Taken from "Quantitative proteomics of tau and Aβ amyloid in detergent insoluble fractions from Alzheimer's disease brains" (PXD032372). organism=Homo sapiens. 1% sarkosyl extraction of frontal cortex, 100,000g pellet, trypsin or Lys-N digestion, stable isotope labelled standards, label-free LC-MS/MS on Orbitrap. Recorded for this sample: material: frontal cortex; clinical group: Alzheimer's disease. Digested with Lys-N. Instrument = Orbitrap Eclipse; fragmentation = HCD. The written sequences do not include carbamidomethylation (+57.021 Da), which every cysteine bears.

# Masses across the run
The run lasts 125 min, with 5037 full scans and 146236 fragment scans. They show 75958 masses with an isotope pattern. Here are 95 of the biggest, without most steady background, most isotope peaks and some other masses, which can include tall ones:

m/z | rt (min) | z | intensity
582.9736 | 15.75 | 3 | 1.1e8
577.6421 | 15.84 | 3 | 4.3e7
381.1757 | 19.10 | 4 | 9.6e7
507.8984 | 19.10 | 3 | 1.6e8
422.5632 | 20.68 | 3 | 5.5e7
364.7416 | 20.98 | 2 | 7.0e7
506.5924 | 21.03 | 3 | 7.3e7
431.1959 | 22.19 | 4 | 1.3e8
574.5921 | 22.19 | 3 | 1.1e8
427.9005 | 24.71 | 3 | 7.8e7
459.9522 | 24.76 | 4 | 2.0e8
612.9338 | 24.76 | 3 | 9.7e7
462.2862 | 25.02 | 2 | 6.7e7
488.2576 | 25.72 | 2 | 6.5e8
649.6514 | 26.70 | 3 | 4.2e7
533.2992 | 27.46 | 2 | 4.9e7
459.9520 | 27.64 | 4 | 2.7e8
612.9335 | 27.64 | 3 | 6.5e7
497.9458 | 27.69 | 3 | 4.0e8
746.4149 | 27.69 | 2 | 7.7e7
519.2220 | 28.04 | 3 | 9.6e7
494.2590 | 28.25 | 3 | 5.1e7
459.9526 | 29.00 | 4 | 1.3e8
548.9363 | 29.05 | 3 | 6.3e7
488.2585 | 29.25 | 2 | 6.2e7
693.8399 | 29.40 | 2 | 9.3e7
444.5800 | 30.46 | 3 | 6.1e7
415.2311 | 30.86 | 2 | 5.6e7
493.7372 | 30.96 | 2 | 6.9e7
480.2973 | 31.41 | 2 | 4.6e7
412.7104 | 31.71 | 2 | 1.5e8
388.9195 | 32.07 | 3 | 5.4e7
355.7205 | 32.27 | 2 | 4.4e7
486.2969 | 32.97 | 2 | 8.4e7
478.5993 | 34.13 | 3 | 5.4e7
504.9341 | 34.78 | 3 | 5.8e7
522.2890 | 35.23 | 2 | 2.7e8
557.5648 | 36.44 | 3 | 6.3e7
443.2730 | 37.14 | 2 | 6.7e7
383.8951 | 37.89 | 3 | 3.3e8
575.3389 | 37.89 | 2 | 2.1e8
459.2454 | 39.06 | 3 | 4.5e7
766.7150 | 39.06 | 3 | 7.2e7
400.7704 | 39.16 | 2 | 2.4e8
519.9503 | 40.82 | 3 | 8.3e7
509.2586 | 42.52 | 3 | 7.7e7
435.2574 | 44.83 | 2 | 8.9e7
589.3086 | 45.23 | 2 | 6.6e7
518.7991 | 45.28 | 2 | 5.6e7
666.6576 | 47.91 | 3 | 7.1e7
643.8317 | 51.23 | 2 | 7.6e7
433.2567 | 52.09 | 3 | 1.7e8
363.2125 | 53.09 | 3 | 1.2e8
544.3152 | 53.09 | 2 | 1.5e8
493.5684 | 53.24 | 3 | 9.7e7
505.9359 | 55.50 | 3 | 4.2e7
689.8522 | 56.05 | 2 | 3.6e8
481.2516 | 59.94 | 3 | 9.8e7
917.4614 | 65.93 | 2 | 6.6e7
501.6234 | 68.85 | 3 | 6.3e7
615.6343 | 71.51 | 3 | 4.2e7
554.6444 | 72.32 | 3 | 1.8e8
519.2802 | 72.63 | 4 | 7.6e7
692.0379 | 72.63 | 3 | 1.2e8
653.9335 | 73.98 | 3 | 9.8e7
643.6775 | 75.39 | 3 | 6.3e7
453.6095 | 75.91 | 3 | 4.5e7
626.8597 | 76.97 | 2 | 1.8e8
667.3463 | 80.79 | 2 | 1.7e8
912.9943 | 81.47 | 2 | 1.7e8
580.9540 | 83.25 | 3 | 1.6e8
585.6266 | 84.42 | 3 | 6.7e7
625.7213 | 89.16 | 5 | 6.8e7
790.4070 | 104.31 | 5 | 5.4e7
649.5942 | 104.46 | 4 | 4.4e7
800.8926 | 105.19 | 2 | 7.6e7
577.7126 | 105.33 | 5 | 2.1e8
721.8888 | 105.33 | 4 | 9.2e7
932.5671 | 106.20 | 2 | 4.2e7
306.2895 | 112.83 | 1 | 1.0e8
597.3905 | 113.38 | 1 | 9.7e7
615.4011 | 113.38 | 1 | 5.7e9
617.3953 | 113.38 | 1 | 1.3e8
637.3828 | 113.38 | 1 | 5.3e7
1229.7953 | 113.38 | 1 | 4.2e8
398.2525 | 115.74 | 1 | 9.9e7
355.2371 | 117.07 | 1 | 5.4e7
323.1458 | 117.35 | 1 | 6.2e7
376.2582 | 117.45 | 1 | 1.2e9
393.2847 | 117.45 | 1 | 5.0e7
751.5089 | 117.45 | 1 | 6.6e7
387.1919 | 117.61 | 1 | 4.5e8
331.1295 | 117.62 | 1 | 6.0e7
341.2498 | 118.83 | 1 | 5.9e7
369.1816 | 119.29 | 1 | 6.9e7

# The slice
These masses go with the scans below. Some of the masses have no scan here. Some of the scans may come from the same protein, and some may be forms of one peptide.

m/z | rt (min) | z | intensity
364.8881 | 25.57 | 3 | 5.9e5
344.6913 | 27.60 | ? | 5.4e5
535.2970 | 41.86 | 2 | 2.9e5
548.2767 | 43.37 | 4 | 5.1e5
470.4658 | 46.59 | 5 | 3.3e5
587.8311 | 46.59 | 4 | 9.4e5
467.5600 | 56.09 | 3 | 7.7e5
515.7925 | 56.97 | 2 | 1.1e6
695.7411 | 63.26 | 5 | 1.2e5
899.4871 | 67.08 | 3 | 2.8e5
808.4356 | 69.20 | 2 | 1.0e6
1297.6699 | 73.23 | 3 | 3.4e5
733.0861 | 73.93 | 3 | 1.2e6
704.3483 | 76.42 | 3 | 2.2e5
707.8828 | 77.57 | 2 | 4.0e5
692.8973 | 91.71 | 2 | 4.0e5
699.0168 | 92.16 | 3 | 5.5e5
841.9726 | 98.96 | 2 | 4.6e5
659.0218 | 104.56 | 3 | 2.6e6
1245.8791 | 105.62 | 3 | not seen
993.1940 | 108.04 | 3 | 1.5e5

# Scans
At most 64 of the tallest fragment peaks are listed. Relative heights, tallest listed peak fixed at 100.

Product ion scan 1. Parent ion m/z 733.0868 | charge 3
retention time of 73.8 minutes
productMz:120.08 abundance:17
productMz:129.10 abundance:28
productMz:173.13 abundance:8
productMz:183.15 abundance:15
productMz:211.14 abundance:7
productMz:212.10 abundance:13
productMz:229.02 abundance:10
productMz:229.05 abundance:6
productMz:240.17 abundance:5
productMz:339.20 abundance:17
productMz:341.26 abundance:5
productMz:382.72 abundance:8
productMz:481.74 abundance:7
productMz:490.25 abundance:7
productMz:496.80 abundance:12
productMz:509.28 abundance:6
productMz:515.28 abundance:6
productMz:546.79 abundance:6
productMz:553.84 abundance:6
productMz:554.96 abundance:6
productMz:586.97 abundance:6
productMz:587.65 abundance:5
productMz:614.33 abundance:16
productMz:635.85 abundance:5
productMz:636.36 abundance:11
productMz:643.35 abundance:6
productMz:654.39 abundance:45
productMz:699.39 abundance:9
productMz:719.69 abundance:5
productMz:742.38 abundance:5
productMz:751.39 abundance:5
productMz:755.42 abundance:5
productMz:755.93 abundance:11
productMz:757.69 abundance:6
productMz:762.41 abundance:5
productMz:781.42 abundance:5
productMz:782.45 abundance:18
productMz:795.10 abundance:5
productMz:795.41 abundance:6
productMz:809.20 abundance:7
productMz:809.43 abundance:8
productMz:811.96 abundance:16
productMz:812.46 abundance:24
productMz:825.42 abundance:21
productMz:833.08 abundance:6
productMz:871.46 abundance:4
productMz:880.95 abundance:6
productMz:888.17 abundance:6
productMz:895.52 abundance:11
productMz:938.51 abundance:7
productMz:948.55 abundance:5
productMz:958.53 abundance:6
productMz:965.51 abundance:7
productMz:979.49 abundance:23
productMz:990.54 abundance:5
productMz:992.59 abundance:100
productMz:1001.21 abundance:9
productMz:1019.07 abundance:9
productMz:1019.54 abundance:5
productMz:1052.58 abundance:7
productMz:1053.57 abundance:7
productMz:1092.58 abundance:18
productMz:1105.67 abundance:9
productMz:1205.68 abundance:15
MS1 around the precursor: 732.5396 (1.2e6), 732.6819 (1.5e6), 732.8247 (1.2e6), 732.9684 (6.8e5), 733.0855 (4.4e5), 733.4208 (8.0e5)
Annotated peaks: 992.59 y9, 654.39 y6, 812.46 b16-H2O(2+) M+1, 979.49 b10, 825.42 b8, 782.45 y7, 1092.58 b11, 339.20 PIQ internal, 120.08 b3-H2O(2+), 614.33 b6, 811.96 b16-H2O(2+), 1205.68 b12, 183.15 LP-CO internal, 212.10 PN internal, 496.80 y9(2+), 1105.67 y10, 382.72 y7-H2O(2+), 490.25 b10(2+), 211.14 LP internal, 481.74 b10-NH3(2+), 546.79 b11(2+), 643.35 b13-NH3(2+)
Hits:
- KAGQTQPNPGILPIQPALTPR | 90%
Source protein: AP2-associated protein kinase 1 (AAK1, Q2M2I8)

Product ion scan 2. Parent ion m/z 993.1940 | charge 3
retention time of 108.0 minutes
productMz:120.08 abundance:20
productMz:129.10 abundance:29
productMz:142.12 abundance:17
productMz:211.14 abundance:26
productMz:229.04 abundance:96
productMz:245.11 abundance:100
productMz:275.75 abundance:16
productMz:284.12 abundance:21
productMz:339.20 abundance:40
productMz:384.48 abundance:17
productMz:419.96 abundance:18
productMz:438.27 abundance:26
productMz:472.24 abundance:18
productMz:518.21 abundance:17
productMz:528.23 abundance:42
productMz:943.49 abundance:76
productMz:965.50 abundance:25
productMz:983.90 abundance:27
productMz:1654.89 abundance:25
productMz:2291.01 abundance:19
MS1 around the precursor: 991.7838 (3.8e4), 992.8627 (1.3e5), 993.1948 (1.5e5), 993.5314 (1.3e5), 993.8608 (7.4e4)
Annotated peaks: 245.11 y2, 943.49 b10, 528.23 y5, 339.20 PLQ internal, 438.27 PLQV internal, 1654.89 b17, 965.50 y9, 284.12 PDA internal, 120.08 immonium F, 472.24 b5
Hits:
- KGGQTVDSGLPLLSVSDPFIPLQVPDAPE isolated at M+1 | 60%
Source protein: AP2-associated protein kinase 1 (AAK1, Q2M2I8), if the peptide is right

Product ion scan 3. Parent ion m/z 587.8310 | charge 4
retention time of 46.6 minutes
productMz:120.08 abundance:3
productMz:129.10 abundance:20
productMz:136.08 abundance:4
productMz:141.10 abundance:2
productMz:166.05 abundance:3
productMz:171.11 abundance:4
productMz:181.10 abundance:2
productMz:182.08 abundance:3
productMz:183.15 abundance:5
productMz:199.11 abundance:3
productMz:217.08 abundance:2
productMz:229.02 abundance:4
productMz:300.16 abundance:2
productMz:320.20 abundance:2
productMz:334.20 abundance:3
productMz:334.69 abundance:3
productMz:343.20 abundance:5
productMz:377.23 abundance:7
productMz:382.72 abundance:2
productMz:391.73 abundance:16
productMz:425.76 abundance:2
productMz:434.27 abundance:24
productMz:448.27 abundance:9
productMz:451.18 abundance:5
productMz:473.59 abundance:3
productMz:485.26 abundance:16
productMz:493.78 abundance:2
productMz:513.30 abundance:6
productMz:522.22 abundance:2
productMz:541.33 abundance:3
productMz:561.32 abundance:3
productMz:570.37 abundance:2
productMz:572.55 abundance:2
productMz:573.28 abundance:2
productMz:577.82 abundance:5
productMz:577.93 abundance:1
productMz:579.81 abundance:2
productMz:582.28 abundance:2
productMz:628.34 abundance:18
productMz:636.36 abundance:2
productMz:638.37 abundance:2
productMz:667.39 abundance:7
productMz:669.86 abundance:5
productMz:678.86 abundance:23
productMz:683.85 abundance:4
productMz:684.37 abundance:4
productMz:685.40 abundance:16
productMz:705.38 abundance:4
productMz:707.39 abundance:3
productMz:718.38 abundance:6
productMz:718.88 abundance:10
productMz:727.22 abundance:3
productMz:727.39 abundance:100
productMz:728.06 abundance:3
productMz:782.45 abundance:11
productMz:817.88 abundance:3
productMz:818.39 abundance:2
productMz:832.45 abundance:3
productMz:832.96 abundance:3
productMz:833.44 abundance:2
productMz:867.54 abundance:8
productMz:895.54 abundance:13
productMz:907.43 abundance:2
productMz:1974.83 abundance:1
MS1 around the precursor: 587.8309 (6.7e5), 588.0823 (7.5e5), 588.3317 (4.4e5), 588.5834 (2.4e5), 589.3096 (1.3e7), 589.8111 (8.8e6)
Annotated peaks: 727.39 y13(2+), 678.86 y12(2+), 628.34 y11(2+), 485.26 y13(3+), 685.40 b6, 391.73 b7(2+), 895.54 b8, 782.45 b7, 718.88 y13-NH3(2+), 448.27 b8(2+), 867.54 a8, 667.39 b6-H2O, 718.38 y13-H2O(2+), 513.30 y9(2+), 669.86 y12-H2O(2+), 343.20 b6(2+), 577.82 y10(2+), 171.11 PT-CO internal, 832.96 y15(2+) M+1, 334.69 b6-NH3(2+), 832.45 y15(2+), 199.11 PT internal, 707.39 y6-NH3, 334.20 b6-H2O(2+), 636.36 y5-NH3, 217.08 TD internal, 570.37 b5, 181.10 PT-H2O internal, 382.72 b7-H2O(2+)
Hits:
- KARLTDPIPTTETSIAPRQRP | 90%
Source protein: AP2-associated protein kinase 1 (AAK1, Q2M2I8)

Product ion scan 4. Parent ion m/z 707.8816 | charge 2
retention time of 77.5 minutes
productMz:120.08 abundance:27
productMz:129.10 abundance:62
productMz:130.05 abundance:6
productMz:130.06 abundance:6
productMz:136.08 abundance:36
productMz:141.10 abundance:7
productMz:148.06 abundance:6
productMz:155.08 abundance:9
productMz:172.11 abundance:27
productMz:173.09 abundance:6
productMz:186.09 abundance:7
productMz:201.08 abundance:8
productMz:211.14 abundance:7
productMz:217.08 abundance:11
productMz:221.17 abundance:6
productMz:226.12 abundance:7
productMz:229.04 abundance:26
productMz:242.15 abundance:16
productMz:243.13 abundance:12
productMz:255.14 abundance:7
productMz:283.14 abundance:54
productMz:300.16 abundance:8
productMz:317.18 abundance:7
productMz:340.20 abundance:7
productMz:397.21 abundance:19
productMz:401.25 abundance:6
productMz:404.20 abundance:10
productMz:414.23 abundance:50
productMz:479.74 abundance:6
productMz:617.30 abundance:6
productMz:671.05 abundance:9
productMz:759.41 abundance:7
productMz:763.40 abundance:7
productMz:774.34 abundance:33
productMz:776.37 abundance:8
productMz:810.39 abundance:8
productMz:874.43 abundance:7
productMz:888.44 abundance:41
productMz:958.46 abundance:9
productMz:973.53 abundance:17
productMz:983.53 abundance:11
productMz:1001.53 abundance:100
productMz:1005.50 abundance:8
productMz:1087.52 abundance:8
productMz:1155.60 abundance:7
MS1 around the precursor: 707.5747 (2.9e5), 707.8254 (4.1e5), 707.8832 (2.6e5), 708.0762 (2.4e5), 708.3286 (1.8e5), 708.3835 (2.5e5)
Annotated peaks: 1001.53 b8, 283.14 PGQ internal, 414.23 y4, 888.44 b7, 136.08 immonium Y, 397.21 y4-NH3, 973.53 a8, 242.15 y2-H2O, 243.13 y2-NH3, 983.53 b8-H2O, 300.16 y3-NH3, 759.41 b6, 1155.60 b10, 317.18 y3
Hits:
- KPQYLEELPGQL | 90%
Source protein: Glutathione S-transferase Mu 3 (GSTM3, P21266)

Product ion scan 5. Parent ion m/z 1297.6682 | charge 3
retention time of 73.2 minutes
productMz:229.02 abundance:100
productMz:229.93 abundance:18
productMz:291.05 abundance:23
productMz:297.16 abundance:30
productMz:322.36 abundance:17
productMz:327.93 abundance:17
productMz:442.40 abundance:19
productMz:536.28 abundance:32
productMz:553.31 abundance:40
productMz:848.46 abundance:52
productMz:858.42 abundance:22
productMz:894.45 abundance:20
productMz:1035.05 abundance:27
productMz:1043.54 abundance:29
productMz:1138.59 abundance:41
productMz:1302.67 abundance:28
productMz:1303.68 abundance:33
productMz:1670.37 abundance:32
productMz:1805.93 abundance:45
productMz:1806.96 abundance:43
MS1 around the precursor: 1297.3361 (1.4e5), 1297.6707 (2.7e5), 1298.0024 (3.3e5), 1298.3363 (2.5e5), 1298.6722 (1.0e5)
Annotated peaks: 848.46 b8, 1805.93 y16, 1138.59 y9, 553.31 b5, 1303.68 b12 M+1, 536.28 b5-NH3, 297.16 PQA internal, 1043.54 y19-H2O(2+), 1302.67 b12, 894.45 y16-H2O(2+)
Hits:
- KQPQAPPTPQQTPSTQAQGLPAQAQATPQHQQQLFL isolated at M+1 | 55%
Source protein: AP2-associated protein kinase 1 (AAK1, Q2M2I8), if the peptide is right

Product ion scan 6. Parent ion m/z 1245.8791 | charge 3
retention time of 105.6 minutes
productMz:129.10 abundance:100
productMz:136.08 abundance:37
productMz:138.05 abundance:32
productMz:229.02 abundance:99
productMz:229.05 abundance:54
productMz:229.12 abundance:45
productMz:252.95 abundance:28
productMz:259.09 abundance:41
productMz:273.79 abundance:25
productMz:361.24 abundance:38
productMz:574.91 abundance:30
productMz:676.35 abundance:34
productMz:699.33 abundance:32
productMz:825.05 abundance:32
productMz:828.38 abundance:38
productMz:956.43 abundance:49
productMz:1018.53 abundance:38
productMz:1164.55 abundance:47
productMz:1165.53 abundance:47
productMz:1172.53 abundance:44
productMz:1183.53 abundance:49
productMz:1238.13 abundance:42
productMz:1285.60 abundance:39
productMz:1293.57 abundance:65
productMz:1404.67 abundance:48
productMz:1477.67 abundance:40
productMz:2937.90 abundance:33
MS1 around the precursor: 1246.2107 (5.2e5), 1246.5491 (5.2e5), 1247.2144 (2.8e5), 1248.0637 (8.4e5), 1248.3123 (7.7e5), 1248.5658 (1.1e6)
Annotated peaks: 1293.57 y11, 956.43 b8, 1164.55 y10, 1285.60 b11, 828.38 b7, 361.24 y3, 676.35 y6, 699.33 b6
Hits:
- (+42.01)-ADIDNKEQSELDQDLDDVEEVEEEETGEETKL | 90%
Source protein: Nucleosome assembly protein 1-like 1 (NAP1L1, P55209)

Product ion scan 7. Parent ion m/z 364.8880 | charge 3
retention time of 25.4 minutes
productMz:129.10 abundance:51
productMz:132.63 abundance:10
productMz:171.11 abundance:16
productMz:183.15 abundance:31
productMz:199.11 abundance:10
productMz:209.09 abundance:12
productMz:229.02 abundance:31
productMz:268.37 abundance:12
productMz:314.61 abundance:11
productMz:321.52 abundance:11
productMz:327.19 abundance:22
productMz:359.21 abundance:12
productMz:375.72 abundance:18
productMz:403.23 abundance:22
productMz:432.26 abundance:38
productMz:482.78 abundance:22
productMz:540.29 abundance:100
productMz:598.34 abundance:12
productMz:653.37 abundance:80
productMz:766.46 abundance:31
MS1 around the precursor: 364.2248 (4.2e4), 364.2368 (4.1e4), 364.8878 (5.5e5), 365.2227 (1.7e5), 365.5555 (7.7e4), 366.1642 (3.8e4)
Annotated peaks: 540.29 y4, 653.37 y5, 432.26 y7(2+), 766.46 y6, 327.19 y5(2+), 482.78 y8(2+), 403.23 y3, 171.11 TP-CO internal, 359.21 precursor-NH3(3+), 199.11 TP internal
Hits:
- KTPIIHRDL | 99%
Source protein: AP2-associated protein kinase 1 (AAK1, Q2M2I8) (or a close relative)

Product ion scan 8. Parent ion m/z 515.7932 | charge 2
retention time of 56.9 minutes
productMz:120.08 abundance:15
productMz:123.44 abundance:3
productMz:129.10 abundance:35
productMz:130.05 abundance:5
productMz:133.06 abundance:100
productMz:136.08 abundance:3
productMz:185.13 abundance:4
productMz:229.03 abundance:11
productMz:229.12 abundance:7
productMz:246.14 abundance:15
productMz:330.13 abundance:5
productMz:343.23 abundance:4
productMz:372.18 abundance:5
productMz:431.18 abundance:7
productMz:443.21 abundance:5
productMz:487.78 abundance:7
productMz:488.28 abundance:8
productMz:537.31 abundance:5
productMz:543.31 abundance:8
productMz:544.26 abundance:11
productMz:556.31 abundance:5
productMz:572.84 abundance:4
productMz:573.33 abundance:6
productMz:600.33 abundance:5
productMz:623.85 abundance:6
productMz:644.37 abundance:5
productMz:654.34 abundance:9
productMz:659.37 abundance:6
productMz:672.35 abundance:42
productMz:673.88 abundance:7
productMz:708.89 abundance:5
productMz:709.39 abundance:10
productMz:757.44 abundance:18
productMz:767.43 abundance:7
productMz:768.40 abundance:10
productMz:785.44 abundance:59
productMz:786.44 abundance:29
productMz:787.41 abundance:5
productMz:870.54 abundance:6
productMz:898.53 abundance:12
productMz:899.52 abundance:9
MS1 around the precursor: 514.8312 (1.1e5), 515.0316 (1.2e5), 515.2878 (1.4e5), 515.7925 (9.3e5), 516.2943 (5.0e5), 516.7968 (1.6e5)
Annotated peaks: 133.06 y1, 785.44 b7, 672.35 b6, 757.44 a7, 246.14 y2, 898.53 b8, 654.34 b6-H2O, 543.31 b5, 767.43 b7-H2O, 431.18 TAEE internal, 229.12 y2-NH3, 870.54 a8, 644.37 a6, 443.21 AEEL internal, 372.18 EEL internal, 330.13 AEE internal, 343.23 b3
Hits:
- KLTAEELLN | 99%
Source protein: AP2-associated protein kinase 1 (AAK1, Q2M2I8)

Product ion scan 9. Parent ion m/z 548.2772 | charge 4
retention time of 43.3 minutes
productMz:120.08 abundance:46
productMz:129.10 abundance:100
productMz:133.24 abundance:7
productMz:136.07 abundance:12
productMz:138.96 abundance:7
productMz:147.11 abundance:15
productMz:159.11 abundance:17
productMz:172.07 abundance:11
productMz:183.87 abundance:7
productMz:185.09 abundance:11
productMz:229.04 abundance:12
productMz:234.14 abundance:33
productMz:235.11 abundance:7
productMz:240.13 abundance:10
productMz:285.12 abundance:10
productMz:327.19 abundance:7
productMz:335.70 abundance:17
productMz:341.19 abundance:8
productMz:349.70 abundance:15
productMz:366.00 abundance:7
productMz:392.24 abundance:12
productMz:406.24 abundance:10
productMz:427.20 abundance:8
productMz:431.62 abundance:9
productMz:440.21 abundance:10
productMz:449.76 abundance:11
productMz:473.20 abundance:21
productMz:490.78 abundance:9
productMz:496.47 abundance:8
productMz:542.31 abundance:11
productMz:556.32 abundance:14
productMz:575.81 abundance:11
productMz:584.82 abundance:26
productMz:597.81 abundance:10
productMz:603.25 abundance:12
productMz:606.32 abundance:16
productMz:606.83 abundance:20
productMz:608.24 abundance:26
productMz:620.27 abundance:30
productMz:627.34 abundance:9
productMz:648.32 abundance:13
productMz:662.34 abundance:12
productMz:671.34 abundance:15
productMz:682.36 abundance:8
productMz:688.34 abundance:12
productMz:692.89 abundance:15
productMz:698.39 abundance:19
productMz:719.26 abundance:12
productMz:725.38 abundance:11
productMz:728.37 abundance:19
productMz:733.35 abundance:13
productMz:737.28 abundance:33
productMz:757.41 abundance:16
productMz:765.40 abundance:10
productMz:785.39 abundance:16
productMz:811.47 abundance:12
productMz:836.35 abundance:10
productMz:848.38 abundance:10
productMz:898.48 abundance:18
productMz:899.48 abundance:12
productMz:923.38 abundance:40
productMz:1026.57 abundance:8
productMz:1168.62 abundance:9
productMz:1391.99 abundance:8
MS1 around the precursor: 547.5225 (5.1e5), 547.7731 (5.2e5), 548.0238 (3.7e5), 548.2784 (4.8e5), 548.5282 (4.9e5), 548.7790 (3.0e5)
Annotated peaks: 923.38 y8, 737.28 y6, 584.82 b11(2+), 608.24 y5, 698.39 b6, 349.70 b6(2+), 556.32 b10(2+), 811.47 b7, 575.81 b11-H2O(2+), 449.76 b8(2+), 836.35 y7, 285.12 y2, 406.24 b7(2+), 490.78 b9-NH3(2+), 341.19 b6-NH3(2+)
Hits:
- KRGDQLLSVNGVSVEGEHHE | 99%
Source protein: Protein lin-7 homolog A (LIN7A, O14910) (or a close relative)

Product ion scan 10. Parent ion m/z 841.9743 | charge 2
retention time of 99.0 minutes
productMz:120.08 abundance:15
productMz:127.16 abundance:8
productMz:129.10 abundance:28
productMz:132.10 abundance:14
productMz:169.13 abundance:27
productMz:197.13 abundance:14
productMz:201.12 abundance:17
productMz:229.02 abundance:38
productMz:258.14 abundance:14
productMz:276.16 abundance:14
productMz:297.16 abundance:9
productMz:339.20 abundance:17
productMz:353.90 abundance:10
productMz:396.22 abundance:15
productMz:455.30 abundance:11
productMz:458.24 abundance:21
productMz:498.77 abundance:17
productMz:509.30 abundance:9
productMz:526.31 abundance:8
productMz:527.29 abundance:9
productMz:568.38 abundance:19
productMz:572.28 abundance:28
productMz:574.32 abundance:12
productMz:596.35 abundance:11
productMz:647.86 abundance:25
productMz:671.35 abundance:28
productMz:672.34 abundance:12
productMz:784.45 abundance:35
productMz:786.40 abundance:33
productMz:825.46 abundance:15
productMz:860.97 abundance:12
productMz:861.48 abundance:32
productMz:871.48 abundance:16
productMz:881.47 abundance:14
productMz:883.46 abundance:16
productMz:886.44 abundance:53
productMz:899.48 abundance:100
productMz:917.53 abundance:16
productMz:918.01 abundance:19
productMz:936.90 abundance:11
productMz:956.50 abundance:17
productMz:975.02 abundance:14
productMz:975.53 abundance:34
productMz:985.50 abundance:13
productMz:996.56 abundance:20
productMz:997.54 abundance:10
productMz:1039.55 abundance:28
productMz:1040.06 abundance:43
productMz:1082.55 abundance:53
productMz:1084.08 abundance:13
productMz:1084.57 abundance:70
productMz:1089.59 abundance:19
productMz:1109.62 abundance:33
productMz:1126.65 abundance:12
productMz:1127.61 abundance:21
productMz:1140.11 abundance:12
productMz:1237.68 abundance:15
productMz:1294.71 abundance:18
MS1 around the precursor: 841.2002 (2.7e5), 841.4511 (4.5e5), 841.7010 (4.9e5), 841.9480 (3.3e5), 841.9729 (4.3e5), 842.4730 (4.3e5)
Annotated peaks: 899.48 b9, 784.45 y8, 786.40 b8, 1109.62 b11, 647.86 b13(2+), 996.56 b10, 1294.71 b13, 498.77 b10(2+), 339.20 PLQ internal, 871.48 a9, 1237.68 b12, 258.14 y3-H2O, 881.47 b9-H2O, 276.16 y3, 132.10 y1, 574.32 y6, 596.35 b6-H2O
Hits:
- KSVLEGGDIPLQGLSGL | 90%
Source protein: Isoform 3 of Sorbin and SH3 domain-containing protein 1 (SORBS1, Q9BX66-3) (or a close relative)
Likely interfering peptide: KGVGIISEGNETVEDIAARLNIPVSQVNPRDA/4 at m/z 841.20, with 455.30 b5, 458.24 y4, 568.38 b6, 572.28 y5, 671.35 y6, 886.44 y8, 1082.55 y10, 1084.57 b11

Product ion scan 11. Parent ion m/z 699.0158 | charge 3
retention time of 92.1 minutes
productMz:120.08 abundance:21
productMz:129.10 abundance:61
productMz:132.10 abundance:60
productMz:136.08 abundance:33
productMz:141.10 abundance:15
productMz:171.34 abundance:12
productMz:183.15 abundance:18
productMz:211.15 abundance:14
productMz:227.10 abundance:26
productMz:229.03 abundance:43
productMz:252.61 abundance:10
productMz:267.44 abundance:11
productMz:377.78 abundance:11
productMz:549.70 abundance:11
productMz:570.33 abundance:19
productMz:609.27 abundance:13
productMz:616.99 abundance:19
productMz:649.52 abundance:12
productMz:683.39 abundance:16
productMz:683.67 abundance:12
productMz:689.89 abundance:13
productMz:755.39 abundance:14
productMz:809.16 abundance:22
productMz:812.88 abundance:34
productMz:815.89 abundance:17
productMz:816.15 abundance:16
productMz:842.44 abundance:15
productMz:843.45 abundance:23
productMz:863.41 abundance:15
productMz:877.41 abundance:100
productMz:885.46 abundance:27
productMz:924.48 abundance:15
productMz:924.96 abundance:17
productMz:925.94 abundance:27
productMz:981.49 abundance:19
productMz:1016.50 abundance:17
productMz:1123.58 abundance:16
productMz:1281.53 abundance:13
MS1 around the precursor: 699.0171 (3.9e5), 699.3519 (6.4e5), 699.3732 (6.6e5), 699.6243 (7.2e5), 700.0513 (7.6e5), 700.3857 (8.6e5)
Annotated peaks: 877.41 b15(2+), 132.10 y1, 812.88 b14(2+), 885.46 b8, 925.94 b16(2+), 570.33 b5, 1016.50 b9
Hits:
- KNVDLLSDMVQEHDEPIL | 90%
Source protein: Nucleosome assembly protein 1-like 1 (NAP1L1, P55209)

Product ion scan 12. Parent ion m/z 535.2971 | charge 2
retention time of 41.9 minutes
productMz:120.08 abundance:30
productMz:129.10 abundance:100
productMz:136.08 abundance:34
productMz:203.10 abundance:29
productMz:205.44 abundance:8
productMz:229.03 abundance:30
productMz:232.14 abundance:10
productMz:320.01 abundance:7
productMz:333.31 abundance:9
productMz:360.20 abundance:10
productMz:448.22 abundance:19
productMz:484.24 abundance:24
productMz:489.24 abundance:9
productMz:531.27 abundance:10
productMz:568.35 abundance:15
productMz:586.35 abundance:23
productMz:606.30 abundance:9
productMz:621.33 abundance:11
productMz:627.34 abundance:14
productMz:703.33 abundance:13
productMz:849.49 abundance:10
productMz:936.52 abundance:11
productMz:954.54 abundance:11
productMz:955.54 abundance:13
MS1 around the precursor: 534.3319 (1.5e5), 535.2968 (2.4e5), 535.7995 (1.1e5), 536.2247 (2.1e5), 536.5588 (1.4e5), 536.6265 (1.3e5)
Annotated peaks: 203.10 y2, 484.24 y5, 586.35 b6, 568.35 b6-H2O, 955.54 b10 M+1, 954.54 b10, 936.52 b10-H2O, 849.49 b9-H2O
Hits:
- KVGSLTPPSSP | 90%
Source protein: AP2-associated protein kinase 1 (AAK1, Q2M2I8)

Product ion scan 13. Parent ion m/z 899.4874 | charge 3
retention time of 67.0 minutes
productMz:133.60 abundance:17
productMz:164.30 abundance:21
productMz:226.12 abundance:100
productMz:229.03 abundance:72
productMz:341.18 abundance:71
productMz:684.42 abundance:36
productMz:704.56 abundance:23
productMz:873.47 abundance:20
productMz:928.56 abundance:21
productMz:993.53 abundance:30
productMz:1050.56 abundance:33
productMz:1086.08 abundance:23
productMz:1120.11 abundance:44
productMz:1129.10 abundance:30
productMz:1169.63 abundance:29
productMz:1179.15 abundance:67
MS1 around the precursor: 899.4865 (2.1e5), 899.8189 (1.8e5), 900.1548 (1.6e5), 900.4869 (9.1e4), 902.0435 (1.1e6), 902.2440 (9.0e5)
Annotated peaks: 226.12 y2-H2O, 341.18 y3, 1120.11 b23-H2O(2+), 684.42 b6, 993.53 b20(2+), 1129.10 b23(2+), 1169.63 b24-H2O(2+)
Hits:
- KRATVQPPPQAAGSSNQPGLLASVPQP | 60%
Source protein: AP2-associated protein kinase 1 (AAK1, Q2M2I8), if the peptide is right

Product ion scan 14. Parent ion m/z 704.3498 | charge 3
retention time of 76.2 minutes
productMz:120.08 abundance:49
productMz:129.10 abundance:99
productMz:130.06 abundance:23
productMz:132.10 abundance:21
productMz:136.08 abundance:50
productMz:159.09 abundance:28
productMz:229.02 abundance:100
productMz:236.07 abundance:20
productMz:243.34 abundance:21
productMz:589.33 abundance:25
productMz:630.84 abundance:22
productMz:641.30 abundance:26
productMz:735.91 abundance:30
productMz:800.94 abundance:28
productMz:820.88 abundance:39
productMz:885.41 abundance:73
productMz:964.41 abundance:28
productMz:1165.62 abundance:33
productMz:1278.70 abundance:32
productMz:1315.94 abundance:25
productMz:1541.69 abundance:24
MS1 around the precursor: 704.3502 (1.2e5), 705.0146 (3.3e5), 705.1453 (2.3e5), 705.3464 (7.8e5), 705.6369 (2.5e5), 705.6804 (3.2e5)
Relative to scan 11, this peptide measures about 16.00 Da heavier. Recurring here: scan 11's y1. Shifted by that mass, divided by the ion's charge: that scan's b14(2+) to 820.88, b15(2+) to 885.41.
Annotated peaks: 885.41 b15(2+), 820.88 b14(2+), 1541.69 y13, 132.10 y1
Hits:
- KNVDLLSDM(+15.99)VQEHDEPIL | 60%
Source protein: Nucleosome assembly protein 1-like 1 (NAP1L1, P55209), if the peptide is right

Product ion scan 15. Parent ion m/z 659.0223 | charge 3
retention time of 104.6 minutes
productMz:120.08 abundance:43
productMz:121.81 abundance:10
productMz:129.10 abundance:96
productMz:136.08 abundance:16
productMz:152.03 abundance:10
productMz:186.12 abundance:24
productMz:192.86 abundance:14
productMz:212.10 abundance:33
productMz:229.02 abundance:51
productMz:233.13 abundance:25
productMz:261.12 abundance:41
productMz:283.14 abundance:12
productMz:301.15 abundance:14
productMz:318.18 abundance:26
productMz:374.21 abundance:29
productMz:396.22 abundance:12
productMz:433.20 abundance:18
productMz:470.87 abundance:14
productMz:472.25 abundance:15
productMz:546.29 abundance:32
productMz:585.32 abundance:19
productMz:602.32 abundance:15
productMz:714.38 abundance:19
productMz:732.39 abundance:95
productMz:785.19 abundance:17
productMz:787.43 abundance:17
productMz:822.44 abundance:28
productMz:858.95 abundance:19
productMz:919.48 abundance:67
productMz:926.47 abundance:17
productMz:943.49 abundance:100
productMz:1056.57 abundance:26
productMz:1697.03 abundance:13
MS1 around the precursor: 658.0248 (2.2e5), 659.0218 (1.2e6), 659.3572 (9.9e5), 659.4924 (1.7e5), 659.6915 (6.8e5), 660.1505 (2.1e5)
Annotated peaks: 943.49 b8, 732.39 b6, 919.48 y8, 120.08 immonium F, 261.12 PY internal, 212.10 PN internal, 546.29 y5, 374.21 LPY internal, 822.44 y7, 318.18 y3, 1056.57 b9, 233.13 PY-CO internal, 186.12 GK internal, 585.32 b5, 714.38 b6-H2O, 433.20 y4, 926.47 b8-NH3, 136.08 immonium Y, 602.32 PYLLD internal, 472.25 b8(2+), 301.15 y3-NH3
Hits:
- KLDLDFPNLPYLLDGKN | 99%
Source protein: Glutathione S-transferase Mu 3 (GSTM3, P21266)

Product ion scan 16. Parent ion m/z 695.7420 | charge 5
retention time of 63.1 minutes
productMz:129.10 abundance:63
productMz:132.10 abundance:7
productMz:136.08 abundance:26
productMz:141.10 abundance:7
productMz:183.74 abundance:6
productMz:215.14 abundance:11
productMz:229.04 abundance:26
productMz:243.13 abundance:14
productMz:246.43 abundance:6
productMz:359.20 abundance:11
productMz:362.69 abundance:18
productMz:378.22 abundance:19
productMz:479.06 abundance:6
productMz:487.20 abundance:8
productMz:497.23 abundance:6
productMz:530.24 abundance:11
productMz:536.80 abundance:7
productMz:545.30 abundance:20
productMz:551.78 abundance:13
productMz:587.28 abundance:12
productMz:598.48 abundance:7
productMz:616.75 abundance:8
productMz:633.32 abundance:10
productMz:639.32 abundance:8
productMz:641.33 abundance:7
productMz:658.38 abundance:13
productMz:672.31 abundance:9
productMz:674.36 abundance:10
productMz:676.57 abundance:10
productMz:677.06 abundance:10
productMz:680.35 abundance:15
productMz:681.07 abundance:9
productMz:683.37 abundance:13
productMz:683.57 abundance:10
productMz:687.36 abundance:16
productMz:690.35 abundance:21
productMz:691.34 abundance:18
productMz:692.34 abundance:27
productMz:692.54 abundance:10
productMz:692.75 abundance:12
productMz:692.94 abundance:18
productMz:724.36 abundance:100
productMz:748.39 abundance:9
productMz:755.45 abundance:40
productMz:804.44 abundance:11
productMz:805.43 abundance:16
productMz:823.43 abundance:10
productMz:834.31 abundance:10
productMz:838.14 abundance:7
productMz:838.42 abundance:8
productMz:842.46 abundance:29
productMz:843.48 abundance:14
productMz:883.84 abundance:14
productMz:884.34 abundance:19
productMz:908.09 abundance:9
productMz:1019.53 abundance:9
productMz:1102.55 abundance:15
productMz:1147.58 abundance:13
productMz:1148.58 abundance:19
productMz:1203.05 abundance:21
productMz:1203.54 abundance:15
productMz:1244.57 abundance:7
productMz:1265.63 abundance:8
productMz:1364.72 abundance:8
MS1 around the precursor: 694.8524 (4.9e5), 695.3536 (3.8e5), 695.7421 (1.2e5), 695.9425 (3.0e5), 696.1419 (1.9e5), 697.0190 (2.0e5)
Annotated peaks: 724.36 b6-H2O, 755.45 y7, 842.46 y8, 692.34 precursor-NH3(5+), 136.08 immonium Y, 545.30 y5, 378.22 y7(2+), 692.94 precursor-NH3(5+) M+3, 362.69 b6-H2O(2+), 658.38 y6, 692.75 precursor-NH3(5+) M+2, 530.24 b9(2+), 359.20 y3, 692.54 precursor-NH3(5+) M+1, 838.42 b14(2+), 1244.57 b21-NH3(2+)
Hits:
- KLNRDDDSDLYSPRYSFSEDTKSPLSVPRS | 60%
Source protein: Isoform 3 of Sorbin and SH3 domain-containing protein 1 (SORBS1, Q9BX66-3) (or a close relative), if the peptide is right

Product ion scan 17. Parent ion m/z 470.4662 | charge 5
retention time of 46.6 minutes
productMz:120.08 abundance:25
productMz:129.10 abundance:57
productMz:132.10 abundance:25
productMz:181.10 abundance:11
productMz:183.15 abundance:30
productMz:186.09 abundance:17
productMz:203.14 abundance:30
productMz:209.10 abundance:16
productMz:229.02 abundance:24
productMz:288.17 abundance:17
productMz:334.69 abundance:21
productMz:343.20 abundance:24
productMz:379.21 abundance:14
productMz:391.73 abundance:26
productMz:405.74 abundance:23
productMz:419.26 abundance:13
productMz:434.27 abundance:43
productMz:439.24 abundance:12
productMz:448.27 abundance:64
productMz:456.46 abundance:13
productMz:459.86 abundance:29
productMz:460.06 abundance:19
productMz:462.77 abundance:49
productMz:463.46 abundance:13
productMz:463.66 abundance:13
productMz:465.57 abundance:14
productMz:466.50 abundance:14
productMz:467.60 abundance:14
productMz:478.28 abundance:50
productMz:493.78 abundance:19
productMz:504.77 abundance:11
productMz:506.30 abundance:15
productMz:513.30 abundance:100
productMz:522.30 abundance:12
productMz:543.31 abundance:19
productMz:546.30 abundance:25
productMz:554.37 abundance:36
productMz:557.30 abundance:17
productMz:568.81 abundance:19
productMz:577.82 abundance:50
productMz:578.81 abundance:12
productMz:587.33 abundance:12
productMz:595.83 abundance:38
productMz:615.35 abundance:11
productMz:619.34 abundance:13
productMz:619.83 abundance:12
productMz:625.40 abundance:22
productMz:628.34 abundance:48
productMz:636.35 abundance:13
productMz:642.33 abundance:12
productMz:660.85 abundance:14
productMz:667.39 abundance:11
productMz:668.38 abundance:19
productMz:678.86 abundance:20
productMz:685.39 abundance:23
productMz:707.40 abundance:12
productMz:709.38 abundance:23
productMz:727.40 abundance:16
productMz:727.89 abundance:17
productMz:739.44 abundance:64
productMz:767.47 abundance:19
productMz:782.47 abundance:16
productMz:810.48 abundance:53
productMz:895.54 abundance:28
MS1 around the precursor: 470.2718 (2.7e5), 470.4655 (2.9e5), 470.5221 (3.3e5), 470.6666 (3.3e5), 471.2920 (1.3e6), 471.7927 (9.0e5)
The same neutral mass as scan 3, at another charge and at about the same time. The peaks in common include that scan's b6(2+), b7(2+), b8, b8(2+), y9(2+), y10(2+), y11(2+) and y12(2+).
Annotated peaks: 513.30 y9(2+), 448.27 b8(2+), 577.82 y10(2+), 462.77 y8(2+), 628.34 y11(2+), 895.54 b8, 391.73 b7(2+), 343.20 b6(2+), 685.39 b6, 334.69 b6-NH3(2+), 678.86 y12(2+), 568.81 y10-H2O(2+), 668.38 b6-NH3, 419.26 y7(2+), 636.35 y5-NH3, 707.40 y6-NH3, 619.83 y11-NH3(2+), 667.39 b6-H2O
Hits:
- KARLTDPIPTTETSIAPRQRP | 90%
Source protein: AP2-associated protein kinase 1 (AAK1, Q2M2I8)

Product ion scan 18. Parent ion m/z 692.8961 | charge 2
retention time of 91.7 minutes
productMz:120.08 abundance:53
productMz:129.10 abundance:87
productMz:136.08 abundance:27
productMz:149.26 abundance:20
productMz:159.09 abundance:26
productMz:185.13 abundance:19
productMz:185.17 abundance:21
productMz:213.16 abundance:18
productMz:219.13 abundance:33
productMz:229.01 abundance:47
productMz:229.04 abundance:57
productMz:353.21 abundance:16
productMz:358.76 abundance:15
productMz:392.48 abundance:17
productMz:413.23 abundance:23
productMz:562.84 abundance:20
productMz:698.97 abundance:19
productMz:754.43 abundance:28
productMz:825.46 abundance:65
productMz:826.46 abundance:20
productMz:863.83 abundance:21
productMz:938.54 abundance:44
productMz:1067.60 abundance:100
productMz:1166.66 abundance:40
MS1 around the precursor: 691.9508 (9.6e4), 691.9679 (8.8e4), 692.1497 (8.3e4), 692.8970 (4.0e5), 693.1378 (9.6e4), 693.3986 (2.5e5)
Annotated peaks: 1067.60 b10, 825.46 b8, 938.54 b9, 1166.66 b11, 219.13 y2, 754.43 b7, 413.23 b8(2+)
Hits:
- KVGCPVLALEVLS | 90%
Source protein: DmX-like protein 2 (DMXL2, Q8TDJ6)

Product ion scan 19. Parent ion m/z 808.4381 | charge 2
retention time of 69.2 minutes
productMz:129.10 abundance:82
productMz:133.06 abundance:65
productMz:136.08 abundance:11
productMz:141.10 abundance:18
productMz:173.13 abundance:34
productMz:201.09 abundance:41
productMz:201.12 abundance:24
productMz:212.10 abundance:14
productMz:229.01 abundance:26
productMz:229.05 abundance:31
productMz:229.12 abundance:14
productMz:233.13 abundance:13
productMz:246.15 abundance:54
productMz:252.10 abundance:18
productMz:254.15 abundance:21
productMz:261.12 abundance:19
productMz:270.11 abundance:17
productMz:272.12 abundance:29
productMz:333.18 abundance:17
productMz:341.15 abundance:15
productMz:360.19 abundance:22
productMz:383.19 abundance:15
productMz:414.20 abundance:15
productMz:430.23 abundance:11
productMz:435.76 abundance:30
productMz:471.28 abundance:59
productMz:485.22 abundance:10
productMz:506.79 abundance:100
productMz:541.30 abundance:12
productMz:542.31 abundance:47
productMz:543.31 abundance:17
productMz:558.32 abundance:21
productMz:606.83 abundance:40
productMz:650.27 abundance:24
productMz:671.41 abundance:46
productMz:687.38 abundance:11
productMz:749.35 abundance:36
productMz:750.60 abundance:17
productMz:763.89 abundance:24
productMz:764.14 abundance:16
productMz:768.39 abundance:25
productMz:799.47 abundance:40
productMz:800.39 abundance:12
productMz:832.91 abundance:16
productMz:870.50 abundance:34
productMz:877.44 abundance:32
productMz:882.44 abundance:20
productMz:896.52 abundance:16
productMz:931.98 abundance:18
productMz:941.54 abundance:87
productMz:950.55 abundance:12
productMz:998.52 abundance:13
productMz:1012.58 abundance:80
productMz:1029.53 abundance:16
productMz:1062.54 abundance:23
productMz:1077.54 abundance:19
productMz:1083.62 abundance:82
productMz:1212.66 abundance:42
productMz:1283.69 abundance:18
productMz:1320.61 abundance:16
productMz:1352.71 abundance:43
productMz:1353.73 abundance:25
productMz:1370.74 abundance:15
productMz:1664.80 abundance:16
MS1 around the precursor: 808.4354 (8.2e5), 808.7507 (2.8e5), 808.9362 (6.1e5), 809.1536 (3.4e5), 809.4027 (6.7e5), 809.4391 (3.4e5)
Annotated peaks: 506.79 b10(2+), 941.54 b9, 1083.62 b11, 1012.58 b10, 133.06 y1, 471.28 b9(2+), 246.15 y2, 542.31 b11(2+), 671.41 b6, 1352.71 b14-H2O, 1212.66 b12, 201.09 AE internal, 606.83 b12(2+), 799.47 b7, 870.50 b8, 173.13 SL-CO internal, 435.76 b8(2+), 272.12 AAE internal, 201.12 SL internal, 558.32 b5, 1283.69 b13, 333.18 y3, 1370.74 b14, 229.12 y2-NH3, 541.30 b5-NH3, 800.39 y9-NH3, 430.23 STQL internal
Hits:
- KSTQLLQAAAAEASLN | 99%
Source protein: AP2-associated protein kinase 1 (AAK1, Q2M2I8)

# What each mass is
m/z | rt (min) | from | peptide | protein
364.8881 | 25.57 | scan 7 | KTPIIHRDL | AAK1 (or a close relative)
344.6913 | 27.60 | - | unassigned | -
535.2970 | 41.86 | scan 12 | KVGSLTPPSSP | AAK1
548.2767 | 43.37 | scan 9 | KRGDQLLSVNGVSVEGEHHE | LIN7A (or a close relative)
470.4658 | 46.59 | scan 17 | KARLTDPIPTTETSIAPRQRP | AAK1
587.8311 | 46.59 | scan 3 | KARLTDPIPTTETSIAPRQRP | AAK1
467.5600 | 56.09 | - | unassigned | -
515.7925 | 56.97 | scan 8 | KLTAEELLN | AAK1
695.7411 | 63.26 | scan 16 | KLNRDDDSDLYSPRYSFSEDTKSPLSVPRS (uncertain) | SORBS1 (or a close relative), if the peptide is right
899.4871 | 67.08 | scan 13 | KRATVQPPPQAAGSSNQPGLLASVPQP (uncertain) | AAK1, if the peptide is right
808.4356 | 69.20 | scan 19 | KSTQLLQAAAAEASLN | AAK1
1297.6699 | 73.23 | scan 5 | KQPQAPPTPQQTPSTQAQGLPAQAQATPQHQQQLFL isolated at M+1 (uncertain) | AAK1, if the peptide is right
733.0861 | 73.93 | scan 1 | KAGQTQPNPGILPIQPALTPR | AAK1
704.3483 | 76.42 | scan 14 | KNVDLLSDM(+15.99)VQEHDEPIL (uncertain) | NAP1L1, if the peptide is right
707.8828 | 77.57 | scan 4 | KPQYLEELPGQL | GSTM3
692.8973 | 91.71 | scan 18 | KVGCPVLALEVLS | DMXL2
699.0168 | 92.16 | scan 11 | KNVDLLSDMVQEHDEPIL | NAP1L1
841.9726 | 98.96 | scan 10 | KSVLEGGDIPLQGLSGL | SORBS1 (or a close relative)
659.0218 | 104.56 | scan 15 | KLDLDFPNLPYLLDGKN | GSTM3
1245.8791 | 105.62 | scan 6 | (+42.01)-ADIDNKEQSELDQDLDDVEEVEEEETGEETKL | NAP1L1
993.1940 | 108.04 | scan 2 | KGGQTVDSGLPLLSVSDPFIPLQVPDAPE isolated at M+1 (uncertain) | AAK1, if the peptide is right

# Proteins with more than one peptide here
- Scans 1, 3, 7, 8, 12, 17 and 19: 6 peptides of AP2-associated protein kinase 1 (AAK1, Q2M2I8). These scans cover residues 169-177, 350-391, 615-625, 651-666 and 705-713 of its 961 residues. 1 of the peptides could also come from a close relative. Scans 2, 5 and 13 may belong here too.
- Scans 4 and 15: 2 peptides of Glutathione S-transferase Mu 3 (GSTM3, P21266). These scans cover residues 56-72 and 128-139 of its 225 residues.
- Scans 6 and 11: 2 peptides of Nucleosome assembly protein 1-like 1 (NAP1L1, P55209). These scans cover residues 2-33 and 176-193 of its 391 residues. Scan 14 may belong here too.